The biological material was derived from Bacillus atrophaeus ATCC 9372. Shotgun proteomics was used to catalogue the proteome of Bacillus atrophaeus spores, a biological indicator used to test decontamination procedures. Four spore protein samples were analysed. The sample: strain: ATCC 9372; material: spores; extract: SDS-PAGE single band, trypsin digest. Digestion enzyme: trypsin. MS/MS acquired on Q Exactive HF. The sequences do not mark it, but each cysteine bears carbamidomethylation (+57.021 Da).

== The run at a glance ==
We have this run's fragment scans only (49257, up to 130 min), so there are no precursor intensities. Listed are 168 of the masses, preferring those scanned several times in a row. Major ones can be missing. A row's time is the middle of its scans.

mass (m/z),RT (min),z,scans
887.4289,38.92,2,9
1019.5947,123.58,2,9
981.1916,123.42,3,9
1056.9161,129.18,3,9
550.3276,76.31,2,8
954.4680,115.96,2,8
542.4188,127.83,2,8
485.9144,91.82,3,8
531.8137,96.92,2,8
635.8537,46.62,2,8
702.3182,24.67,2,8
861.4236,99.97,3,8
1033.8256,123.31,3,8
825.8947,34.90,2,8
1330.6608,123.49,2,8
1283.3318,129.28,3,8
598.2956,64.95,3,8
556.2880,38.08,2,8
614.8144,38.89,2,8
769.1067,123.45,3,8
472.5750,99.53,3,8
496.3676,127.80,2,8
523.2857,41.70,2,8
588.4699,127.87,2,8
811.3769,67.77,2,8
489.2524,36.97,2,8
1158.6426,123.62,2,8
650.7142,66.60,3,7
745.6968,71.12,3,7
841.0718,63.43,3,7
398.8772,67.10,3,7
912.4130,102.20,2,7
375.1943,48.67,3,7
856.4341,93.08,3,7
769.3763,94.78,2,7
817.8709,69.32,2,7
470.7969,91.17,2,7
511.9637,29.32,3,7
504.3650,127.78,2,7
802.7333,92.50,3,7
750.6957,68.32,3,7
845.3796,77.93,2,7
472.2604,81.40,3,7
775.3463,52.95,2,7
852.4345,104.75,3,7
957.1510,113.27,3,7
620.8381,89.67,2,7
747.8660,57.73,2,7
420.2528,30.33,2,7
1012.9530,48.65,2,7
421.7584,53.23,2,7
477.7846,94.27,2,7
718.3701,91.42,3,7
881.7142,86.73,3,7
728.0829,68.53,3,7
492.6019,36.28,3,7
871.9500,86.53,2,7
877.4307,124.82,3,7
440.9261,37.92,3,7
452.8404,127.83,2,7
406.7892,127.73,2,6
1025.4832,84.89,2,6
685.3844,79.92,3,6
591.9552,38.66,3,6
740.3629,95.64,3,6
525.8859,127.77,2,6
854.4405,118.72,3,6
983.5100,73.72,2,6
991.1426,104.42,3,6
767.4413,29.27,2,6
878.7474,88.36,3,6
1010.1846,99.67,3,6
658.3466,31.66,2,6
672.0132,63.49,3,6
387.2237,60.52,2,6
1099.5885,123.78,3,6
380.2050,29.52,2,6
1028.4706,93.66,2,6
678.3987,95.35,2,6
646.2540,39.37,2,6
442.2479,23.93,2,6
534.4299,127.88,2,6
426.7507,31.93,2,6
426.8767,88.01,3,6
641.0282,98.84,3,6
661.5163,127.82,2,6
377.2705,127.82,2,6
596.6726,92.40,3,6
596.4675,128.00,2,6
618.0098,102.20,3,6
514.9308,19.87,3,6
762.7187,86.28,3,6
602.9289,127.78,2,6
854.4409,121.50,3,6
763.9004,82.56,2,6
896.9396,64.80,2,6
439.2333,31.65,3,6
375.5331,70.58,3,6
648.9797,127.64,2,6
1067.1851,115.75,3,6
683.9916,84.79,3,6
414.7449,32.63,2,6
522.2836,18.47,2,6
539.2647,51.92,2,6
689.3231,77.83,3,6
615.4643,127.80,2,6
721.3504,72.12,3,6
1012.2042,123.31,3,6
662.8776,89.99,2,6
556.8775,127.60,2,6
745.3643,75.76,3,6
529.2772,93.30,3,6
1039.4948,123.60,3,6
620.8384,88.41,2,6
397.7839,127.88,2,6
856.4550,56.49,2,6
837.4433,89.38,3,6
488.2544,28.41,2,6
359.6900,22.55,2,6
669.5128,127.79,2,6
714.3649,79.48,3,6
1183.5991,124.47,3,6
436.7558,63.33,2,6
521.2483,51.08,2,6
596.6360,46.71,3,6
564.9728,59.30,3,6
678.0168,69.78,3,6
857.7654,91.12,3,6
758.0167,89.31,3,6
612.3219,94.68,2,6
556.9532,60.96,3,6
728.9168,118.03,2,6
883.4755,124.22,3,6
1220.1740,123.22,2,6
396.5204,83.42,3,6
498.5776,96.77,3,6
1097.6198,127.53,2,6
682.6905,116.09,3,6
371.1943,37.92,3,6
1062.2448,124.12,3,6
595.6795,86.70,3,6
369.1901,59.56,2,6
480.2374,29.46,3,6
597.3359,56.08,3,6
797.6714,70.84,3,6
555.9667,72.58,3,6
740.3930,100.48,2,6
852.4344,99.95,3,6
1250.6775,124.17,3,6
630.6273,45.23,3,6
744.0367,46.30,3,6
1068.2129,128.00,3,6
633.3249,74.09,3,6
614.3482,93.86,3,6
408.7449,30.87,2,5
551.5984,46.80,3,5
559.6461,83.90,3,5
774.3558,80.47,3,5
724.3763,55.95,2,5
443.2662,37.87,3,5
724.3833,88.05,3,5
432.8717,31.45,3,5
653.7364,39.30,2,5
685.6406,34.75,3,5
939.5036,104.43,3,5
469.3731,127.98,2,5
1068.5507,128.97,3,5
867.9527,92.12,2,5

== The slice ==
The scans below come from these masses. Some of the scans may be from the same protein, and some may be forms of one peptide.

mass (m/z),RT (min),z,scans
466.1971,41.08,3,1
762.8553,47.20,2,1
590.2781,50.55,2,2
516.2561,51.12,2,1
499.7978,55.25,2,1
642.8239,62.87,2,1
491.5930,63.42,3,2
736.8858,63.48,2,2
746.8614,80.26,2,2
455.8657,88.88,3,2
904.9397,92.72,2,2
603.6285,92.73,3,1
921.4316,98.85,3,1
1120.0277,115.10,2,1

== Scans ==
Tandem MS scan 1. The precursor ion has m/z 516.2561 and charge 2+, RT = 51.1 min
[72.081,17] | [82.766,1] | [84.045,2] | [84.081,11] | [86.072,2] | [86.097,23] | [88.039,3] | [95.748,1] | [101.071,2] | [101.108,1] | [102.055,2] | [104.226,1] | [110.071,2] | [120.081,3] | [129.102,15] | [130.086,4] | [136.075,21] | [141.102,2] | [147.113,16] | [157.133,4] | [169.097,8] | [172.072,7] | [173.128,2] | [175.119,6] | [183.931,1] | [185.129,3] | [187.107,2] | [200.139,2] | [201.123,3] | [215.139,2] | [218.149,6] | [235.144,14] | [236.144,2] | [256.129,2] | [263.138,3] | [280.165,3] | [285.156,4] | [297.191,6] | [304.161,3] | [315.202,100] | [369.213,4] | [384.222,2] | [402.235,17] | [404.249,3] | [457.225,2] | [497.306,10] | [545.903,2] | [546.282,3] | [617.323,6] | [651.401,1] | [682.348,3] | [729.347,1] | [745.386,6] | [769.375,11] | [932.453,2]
Peak annotations:
147.113	y1 +K
404.249	y4 +GSL
682.348	y6 +YD
769.375	y7 +S
932.453	y8 +Y
263.138	b2 +VY
129.102	y1-H2O
130.086	y1-NH3
235.144	a2
72.081	V immonium
84.081	K-NH3 immonium
86.097	L/I immonium
88.039	D immonium
101.108	K immonium
136.075	Y immonium
Leading candidate: VYSYDGSLK
P(correct): 0.99
Alternatives: none close
Source protein: Enoyl-CoA hydratase (BATR1942_12030, A0ABM5LZS2)

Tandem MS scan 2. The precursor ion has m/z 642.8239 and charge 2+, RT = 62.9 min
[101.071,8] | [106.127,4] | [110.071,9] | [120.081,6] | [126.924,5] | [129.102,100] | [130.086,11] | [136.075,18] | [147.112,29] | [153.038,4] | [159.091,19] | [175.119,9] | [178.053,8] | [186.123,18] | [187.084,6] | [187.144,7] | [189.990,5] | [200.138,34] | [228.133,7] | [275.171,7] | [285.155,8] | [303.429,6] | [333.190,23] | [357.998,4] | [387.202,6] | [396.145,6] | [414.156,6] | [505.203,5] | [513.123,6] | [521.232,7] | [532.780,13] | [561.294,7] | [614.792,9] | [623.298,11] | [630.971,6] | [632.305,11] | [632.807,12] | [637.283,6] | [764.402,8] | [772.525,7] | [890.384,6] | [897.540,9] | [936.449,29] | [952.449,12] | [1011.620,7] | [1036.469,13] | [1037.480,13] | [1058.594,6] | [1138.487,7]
Peak annotations:
147.112	y1 +K
333.190	y2 +W
764.402	y7
936.449	y9 +GD
532.780	y10^2+ +K
561.294	y11^2+ +G
521.232	b5
952.449	b10
129.102	y1-H2O
130.086	y1-NH3
228.133	internal-GAV
120.081	F immonium
136.075	Y immonium
159.091	W immonium
Leading candidate: YGKGDGFGAVWK
P(correct): 0.99
Alternatives: none close
Source protein: Hit-family hydrolase (BATR1942_02645, A0ABM5LU96)

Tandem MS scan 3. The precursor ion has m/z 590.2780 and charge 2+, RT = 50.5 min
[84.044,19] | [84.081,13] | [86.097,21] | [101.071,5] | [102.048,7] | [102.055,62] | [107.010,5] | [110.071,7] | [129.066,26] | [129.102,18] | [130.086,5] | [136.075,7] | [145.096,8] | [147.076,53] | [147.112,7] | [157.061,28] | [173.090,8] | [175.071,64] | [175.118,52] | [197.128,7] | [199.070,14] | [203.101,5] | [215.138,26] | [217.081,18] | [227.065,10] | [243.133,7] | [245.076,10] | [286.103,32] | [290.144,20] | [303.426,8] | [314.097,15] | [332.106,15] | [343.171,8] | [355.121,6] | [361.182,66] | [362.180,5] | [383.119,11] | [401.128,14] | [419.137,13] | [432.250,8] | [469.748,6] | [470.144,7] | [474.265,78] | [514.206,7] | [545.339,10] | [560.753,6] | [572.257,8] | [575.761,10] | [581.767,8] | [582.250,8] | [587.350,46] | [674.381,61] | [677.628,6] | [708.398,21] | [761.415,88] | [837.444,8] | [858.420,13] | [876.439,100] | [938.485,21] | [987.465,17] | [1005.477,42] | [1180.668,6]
Peak annotations:
175.118	y1 +R
290.144	y2 +D
361.182	y3 +A
474.265	y4 +L
587.350	y5 +L
674.381	y6 +S
761.415	y7 +S
876.439	y8 +D
1005.477	y9 +E
175.071	b2 +SS
419.137	b4 +ED
343.171	y3-H2O
858.420	y8-H2O
987.465	y9-H2O
157.061	b2-H2O
286.103	b3-H2O
401.128	b4-H2O
147.076	a2
581.767	parent-NH3^2+
199.070	internal-SE-H2O
217.081	internal-SE
227.065	internal-ED-H2O
245.076	internal-ED
314.097	internal-SED-H2O
332.106	internal-SED
84.044	E-H2O immonium
86.097	L/I immonium
102.055	E immonium
Leading candidate: SSEDSSLLADR
P(correct): 0.99
Alternatives: none close
Source protein: Enoyl-CoA hydratase (BATR1942_12030, A0ABM5LZS2)
Probable second peptide in the scan: ELTEYIERK (2+, m/z 590.81): y1 147.112, b2 243.133, y4 545.339, y5 708.398, y6 837.444, y7 938.485

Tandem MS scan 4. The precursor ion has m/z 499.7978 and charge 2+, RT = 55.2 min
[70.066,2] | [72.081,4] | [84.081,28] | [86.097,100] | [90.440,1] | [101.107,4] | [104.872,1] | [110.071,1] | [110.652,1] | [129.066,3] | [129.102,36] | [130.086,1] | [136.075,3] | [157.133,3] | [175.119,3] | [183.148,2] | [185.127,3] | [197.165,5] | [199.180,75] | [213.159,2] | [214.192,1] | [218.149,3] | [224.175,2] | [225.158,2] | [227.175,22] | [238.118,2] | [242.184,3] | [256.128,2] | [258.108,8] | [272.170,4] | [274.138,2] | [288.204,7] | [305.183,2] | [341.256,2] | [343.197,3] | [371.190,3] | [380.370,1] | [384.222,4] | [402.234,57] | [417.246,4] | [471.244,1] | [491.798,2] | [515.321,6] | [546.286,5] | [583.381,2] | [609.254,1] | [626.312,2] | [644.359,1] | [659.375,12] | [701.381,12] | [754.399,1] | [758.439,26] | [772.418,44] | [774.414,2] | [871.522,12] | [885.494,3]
Peak annotations:
218.149	y2 +AK
305.183	y3 +S
402.234	y4 +P
515.321	y5 +I
644.359	y6 +E
701.381	y7 +G
772.418	y8 +A
885.494	y9 +I
227.175	b2 +II
129.102	y1-H2O
130.086	y1-NH3
384.222	y4-H2O
754.399	y8-H2O
199.180	a2
129.066	internal-AG
157.133	internal-IA-CO
185.127	internal-IA
238.118	internal-PSA-H2O
256.128	internal-PSA
258.108	internal-AGE
371.190	internal-IAGE
70.066	P immonium
84.081	K-NH3 immonium
86.097	L/I immonium
101.107	K immonium
Leading candidate: IIAGEIPSAK
P(correct): 0.99
Alternatives: none close
Source protein: Hit-family hydrolase (BATR1942_02645, A0ABM5LU96)
Probable second peptide in the scan: KLVLEEIR (2+, m/z 500.31): y1 175.119, b2 242.184, y2 288.204, b3 341.256, y3 417.246, y4 546.286, b5 583.381, y5 659.375, y6 758.439, y7 871.522

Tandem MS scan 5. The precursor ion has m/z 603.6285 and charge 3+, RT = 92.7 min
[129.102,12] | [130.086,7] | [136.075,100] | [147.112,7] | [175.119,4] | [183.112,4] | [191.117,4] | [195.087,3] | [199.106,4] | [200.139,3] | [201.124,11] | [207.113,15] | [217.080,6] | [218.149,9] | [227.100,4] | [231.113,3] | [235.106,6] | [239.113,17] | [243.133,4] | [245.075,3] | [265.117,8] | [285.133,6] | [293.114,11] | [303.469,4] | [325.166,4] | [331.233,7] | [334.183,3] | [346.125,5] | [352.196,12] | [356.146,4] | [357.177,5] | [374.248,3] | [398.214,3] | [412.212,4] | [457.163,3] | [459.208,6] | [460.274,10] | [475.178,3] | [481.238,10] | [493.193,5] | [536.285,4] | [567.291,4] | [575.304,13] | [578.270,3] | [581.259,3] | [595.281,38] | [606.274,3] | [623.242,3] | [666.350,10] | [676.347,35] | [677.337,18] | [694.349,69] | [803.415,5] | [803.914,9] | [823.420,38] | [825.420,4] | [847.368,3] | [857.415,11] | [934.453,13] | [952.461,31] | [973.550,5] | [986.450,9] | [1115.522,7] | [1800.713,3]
Peak annotations:
147.112	y1 +K
218.149	y2 +A
331.233	y3 +L
460.274	y4 +E
575.304	y5 +D
676.347	y6 +T
823.420	y7 +F
412.212	y7^2+
952.461	y8 +E
1115.522	y9 +Y
239.113	b2 +TH
352.196	b3 +I
481.238	b4 +E
595.281	b5 +N
694.349	b6 +V
857.415	b7 +Y
986.450	b8 +E
129.102	y1-H2O
130.086	y1-NH3
200.139	y2-H2O
201.124	y2-NH3
934.453	y8-H2O
334.183	b3-H2O
666.350	a6
217.080	internal-TD
243.133	internal-IE
245.075	internal-DE
265.117	internal-YE-CO
293.114	internal-YE
346.125	internal-TDE
357.177	internal-IEN
459.208	internal-TDEL
493.193	internal-EFTD
136.075	Y immonium
Leading candidate: THIENVYEFTDELAK
P(correct): 0.99
Alternatives: none close
Source protein: Hit-family hydrolase (BATR1942_02645, A0ABM5LU96)

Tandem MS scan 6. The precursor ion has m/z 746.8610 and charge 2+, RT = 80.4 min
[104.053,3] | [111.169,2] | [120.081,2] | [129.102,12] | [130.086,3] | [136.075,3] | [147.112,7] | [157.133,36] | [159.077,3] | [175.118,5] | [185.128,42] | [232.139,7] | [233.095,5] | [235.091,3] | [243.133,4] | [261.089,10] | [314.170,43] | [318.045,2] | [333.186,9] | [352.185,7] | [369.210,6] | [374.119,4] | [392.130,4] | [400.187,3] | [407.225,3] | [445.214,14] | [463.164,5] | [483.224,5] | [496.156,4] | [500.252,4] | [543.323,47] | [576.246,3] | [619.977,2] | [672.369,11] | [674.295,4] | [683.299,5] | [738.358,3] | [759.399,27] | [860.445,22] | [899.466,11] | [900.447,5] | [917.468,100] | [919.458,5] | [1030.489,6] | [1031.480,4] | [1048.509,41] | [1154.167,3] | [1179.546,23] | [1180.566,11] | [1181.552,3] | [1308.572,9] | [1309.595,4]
Peak annotations:
175.118	y1 +R
232.139	y2 +G
333.186	y3 +T
543.323	y5 +PI
672.369	y6 +E
759.399	y7 +S
860.445	y8 +T
917.468	y9 +G
1048.509	y10 +M
1179.546	y11 +M
185.128	b2 +AL
314.170	b3 +E
445.214	b4 +M
576.246	b5 +M
899.466	y9-H2O
900.447	y9-NH3
1030.489	y10-H2O
1031.480	y10-NH3
157.133	a2
159.077	internal-GT
233.095	internal-EM-CO
243.133	internal-LE
261.089	internal-EM
369.210	internal-PITG
374.119	internal-EMM-H2O
392.130	internal-EMM
104.053	M immonium
Leading candidate: ALEMMGTSEPITGR
P(correct): 0.99
Alternatives: none close
Source protein: Enoyl-CoA hydratase (BATR1942_12030, A0ABM5LZS2)

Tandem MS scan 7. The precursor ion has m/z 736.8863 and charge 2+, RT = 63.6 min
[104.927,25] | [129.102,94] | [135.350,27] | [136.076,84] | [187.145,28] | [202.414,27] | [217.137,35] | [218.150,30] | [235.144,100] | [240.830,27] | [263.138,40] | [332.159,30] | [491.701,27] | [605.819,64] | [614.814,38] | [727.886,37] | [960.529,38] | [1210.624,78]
Peak annotations:
218.150	y2 +AK
960.529	y9
1210.624	y11 +SY
605.819	y11^2+
263.138	b2 +VY
129.102	y1-H2O
332.159	b3-H2O
235.144	a2
136.076	Y immonium
Leading candidate: VYSYDGSLKLEAK
P(correct): 0.90
Alternatives: none close
Source protein: Enoyl-CoA hydratase (BATR1942_12030, A0ABM5LZS2)

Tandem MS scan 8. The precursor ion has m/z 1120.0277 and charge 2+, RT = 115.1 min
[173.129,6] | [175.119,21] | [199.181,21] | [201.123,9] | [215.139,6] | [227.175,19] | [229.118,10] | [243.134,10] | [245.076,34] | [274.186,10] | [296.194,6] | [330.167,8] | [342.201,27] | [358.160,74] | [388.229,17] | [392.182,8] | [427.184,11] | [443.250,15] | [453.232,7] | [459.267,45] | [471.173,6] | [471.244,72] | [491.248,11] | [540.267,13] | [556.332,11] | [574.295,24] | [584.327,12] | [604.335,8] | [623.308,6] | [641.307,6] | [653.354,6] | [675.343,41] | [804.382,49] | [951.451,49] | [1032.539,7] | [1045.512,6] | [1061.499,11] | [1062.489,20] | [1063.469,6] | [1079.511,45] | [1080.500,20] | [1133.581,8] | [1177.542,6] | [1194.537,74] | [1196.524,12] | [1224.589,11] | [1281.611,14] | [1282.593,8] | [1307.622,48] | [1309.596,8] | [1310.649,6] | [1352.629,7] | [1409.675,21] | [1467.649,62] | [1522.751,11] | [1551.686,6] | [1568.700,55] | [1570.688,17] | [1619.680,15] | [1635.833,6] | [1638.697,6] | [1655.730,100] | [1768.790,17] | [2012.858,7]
Peak annotations:
175.119	y1 +R
274.186	y2 +V
388.229	y3 +N
459.267	y4 +A
574.295	y5 +D
675.343	y6 +T
804.382	y7 +E
951.451	y8 +F
1079.511	y9 +Q
1194.537	y10 +D
1307.622	y11 +L
1467.649	y12 +C
1568.700	y13 +T
1655.730	y14 +S
227.175	b2 +IL
342.201	b3 +D
471.244	b4 +E
584.327	b5 +L
1045.512	b9
1061.499	y9-H2O
1062.489	y9-NH3
1551.686	y13-NH3
1638.697	y14-NH3
453.232	b4-H2O
653.354	b6-H2O
199.181	a2
443.250	a4
556.332	a5
173.129	internal-LS-CO
201.123	internal-LS
215.139	internal-EL-CO
229.118	internal-LD
243.134	internal-EL
245.076	internal-DE
330.167	internal-ELS
358.160	internal-LDE
Leading candidate: ILDELSTCLDQFETDANVR
P(correct): 0.99
Alternatives: none close
Source protein: Enoyl-CoA hydratase (BATR1942_12030, A0ABM5LZS2)

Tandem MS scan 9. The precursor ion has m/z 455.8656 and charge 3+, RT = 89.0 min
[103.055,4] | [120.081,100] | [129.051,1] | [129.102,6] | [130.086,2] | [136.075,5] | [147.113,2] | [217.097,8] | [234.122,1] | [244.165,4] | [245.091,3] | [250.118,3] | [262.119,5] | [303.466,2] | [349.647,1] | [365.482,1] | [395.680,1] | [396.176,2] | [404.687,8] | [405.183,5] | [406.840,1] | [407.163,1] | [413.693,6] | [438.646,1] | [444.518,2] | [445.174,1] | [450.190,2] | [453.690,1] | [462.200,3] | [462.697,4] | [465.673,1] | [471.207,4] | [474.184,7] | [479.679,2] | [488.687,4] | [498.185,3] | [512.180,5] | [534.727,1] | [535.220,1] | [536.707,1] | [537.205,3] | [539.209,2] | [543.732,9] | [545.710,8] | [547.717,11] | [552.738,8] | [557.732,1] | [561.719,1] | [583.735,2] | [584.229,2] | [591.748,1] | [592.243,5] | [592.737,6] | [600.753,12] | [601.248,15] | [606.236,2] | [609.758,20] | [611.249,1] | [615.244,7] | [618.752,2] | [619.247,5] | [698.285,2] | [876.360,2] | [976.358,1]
Peak annotations: no assignments
Leading candidate: no reliable match

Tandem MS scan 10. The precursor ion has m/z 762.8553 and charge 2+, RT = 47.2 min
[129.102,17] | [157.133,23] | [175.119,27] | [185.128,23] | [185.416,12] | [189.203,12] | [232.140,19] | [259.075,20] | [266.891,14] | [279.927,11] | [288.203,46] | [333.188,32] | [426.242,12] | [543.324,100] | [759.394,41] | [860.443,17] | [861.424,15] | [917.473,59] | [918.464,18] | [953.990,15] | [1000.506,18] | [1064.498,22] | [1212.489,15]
Compared with scan 6, the neutral mass is about 31.99 Da heavier. Recurring here: that scan's b2, y1, y2, y3, y5, y7, y8 and y9.
Peak annotations:
175.119	y1 +R
232.140	y2 +G
333.188	y3 +T
543.324	y5 +PI
759.394	y7 +SE
860.443	y8 +T
917.473	y9 +G
1064.498	y10 +M[Oxidation]
185.128	b2 +AL
1000.506	y10-CH4SO
157.133	a2
Leading candidate: ALEM[Oxidation]M[Oxidation]GTSEPITGR
P(correct): 0.99
Alternatives: none close
Source protein: Enoyl-CoA hydratase (BATR1942_12030, A0ABM5LZS2)

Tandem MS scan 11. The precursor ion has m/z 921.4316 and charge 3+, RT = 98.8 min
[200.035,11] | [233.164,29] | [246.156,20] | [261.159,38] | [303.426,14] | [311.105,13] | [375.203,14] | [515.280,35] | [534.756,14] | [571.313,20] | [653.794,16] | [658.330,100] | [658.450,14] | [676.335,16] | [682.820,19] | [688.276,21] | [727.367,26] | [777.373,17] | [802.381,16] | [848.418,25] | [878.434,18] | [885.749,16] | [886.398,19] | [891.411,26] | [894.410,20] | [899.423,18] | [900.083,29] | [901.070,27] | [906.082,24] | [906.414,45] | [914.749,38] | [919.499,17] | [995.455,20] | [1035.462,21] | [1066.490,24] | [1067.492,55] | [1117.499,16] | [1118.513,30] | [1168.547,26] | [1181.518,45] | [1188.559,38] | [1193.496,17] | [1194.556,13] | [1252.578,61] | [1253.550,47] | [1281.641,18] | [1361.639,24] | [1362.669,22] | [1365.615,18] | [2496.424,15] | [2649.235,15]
Peak annotations: no assignments
Leading candidate: no peptide assigned

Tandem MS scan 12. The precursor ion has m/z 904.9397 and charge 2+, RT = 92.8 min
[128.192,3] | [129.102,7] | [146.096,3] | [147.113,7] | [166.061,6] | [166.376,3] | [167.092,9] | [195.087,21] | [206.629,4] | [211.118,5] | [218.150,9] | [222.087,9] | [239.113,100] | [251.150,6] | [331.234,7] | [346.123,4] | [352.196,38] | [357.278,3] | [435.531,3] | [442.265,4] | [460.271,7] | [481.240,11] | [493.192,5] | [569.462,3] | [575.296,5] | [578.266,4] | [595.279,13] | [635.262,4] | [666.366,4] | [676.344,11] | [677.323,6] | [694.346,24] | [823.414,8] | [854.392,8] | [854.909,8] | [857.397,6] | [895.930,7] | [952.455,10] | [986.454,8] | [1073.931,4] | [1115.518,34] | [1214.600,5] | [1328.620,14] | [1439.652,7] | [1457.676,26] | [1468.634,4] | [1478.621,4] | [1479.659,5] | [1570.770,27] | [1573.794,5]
Same neutral mass as scan 5, in a different charge state and at about the same time. Shared peaks include scan 5's y2, y3, y4, y5, y6, y7, y8 and y9.
Peak annotations:
147.113	y1 +K
218.150	y2 +A
331.234	y3 +L
460.271	y4 +E
575.296	y5 +D
676.344	y6 +T
823.414	y7 +F
952.455	y8 +E
1115.518	y9 +Y
1214.600	y10 +V
1328.620	y11 +N
1457.676	y12 +E
1570.770	y13 +I
239.113	b2 +TH
352.196	b3 +I
481.240	b4 +E
595.279	b5 +N
694.346	b6 +V
857.397	b7 +Y
986.454	b8 +E
1478.621	b12
129.102	y1-H2O
442.265	y4-H2O
1439.652	y12-H2O
578.266	b5-NH3
677.323	b6-NH3
211.118	a2
895.930	parent-H2O^2+
251.150	internal-HI
346.123	internal-TDE
493.192	internal-EFTD
Leading candidate: THIENVYEFTDELAK
P(correct): 0.99
Alternatives: none close
Source protein: Hit-family hydrolase (BATR1942_02645, A0ABM5LU96)

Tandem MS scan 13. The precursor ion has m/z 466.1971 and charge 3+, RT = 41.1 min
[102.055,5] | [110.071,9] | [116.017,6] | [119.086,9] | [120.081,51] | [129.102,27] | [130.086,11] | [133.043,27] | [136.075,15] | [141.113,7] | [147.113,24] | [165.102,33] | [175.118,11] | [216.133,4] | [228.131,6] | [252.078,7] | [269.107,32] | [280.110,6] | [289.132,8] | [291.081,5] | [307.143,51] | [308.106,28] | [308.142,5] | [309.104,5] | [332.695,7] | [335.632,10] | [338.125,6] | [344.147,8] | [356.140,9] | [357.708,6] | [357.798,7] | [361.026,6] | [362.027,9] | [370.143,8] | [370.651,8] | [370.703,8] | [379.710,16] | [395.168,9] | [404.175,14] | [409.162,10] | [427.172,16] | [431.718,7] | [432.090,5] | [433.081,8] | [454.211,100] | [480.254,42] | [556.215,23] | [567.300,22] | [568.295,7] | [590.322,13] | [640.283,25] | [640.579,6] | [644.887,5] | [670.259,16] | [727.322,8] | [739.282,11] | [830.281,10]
Peak annotations:
147.113	y1 +K
307.143	y2 +C
454.211	y3 +F
567.300	y4 +I
727.322	y5 +C
269.107	b2 +MH
356.140	b3 +S
427.172	b4 +A
556.215	b5 +E
670.259	b6 +N
335.632	b6^2+
830.281	b7 +C
129.102	y1-H2O
130.086	y1-NH3
289.132	y2-H2O
338.125	b3-H2O
409.162	b4-H2O
280.110	internal-FC-CO
308.106	internal-FC
102.055	E immonium
110.071	H immonium
120.081	F immonium
133.043	C(cam) immonium
Leading candidate: MHSAENCIFCK
P(correct): 0.99
Alternatives: none close
Source protein: Hit-family hydrolase (BATR1942_02645, A0ABM5LU96)

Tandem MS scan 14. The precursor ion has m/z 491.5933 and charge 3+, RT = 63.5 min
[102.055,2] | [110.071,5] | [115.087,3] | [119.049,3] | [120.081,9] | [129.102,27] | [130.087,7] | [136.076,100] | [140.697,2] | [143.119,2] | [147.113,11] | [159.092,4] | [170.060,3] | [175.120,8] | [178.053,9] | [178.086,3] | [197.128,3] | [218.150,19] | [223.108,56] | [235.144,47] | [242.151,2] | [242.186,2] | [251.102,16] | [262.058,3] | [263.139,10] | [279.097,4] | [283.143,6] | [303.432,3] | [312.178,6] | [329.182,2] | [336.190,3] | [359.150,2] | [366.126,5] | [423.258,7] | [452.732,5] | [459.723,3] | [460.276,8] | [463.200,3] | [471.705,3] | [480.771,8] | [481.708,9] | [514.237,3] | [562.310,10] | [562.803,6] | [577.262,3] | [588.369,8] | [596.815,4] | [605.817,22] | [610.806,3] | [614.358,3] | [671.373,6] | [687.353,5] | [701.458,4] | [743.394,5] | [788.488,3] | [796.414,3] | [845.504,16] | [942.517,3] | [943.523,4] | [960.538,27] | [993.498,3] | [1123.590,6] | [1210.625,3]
The same neutral mass as scan 7, at another charge and at about the same time. Shared peaks include that scan's b2, y2, y9, y11 and y11^2+.
Peak annotations:
147.113	y1 +K
218.150	y2 +A
460.276	y4 +LE
588.369	y5 +K
701.458	y6 +L
788.488	y7 +S
845.504	y8 +G
423.258	y8^2+
960.538	y9 +D
480.771	y9^2+
1123.590	y10 +Y
562.310	y10^2+
1210.625	y11 +S
605.817	y11^2+
687.353	y12^2+ +Y
263.139	b2 +VY
129.102	y1-H2O
130.087	y1-NH3
329.182	y3-H2O
942.517	y9-H2O
943.523	y9-NH3
596.815	y11-H2O^2+
235.144	a2
223.108	internal-YS-CO
242.186	internal-LK
251.102	internal-YS
279.097	internal-YD
102.055	E immonium
136.076	Y immonium
Leading candidate: VYSYDGSLKLEAK
P(correct): 0.99
Alternatives: none close
Source protein: Enoyl-CoA hydratase (BATR1942_12030, A0ABM5LZS2)

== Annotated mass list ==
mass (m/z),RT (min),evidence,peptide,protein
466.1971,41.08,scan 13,MHSAENCIFCK,Hit-family hydrolase (A0ABM5LU96)
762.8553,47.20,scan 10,ALEM[Oxidation]M[Oxidation]GTSEPITGR,Enoyl-CoA hydratase (A0ABM5LZS2)
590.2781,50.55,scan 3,SSEDSSLLADR,Enoyl-CoA hydratase (A0ABM5LZS2)
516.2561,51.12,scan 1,VYSYDGSLK,Enoyl-CoA hydratase (A0ABM5LZS2)
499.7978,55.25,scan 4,IIAGEIPSAK,Hit-family hydrolase (A0ABM5LU96)
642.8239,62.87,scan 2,YGKGDGFGAVWK,Hit-family hydrolase (A0ABM5LU96)
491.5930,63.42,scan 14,VYSYDGSLKLEAK,Enoyl-CoA hydratase (A0ABM5LZS2)
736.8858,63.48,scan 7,VYSYDGSLKLEAK,Enoyl-CoA hydratase (A0ABM5LZS2)
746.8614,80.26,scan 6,ALEMMGTSEPITGR,Enoyl-CoA hydratase (A0ABM5LZS2)
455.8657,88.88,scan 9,unknown,-
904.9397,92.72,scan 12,THIENVYEFTDELAK,Hit-family hydrolase (A0ABM5LU96)
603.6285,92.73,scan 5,THIENVYEFTDELAK,Hit-family hydrolase (A0ABM5LU96)
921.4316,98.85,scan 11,unknown,-
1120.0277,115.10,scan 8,ILDELSTCLDQFETDANVR,Enoyl-CoA hydratase (A0ABM5LZS2)

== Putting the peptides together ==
- Scans 1, 3, 6, 7, 8, 10 and 14: 5 peptides of Enoyl-CoA hydratase (BATR1942_12030, A0ABM5LZS2). These scans cover residues 29-47, 72-82, 155-168 and 217-229 of its 258 residues.
- Scans 2, 4, 5, 12 and 13: 4 peptides of Hit-family hydrolase (BATR1942_02645, A0ABM5LU96). These scans cover residues 1-21, 48-62 and 109-120 of its 145 residues.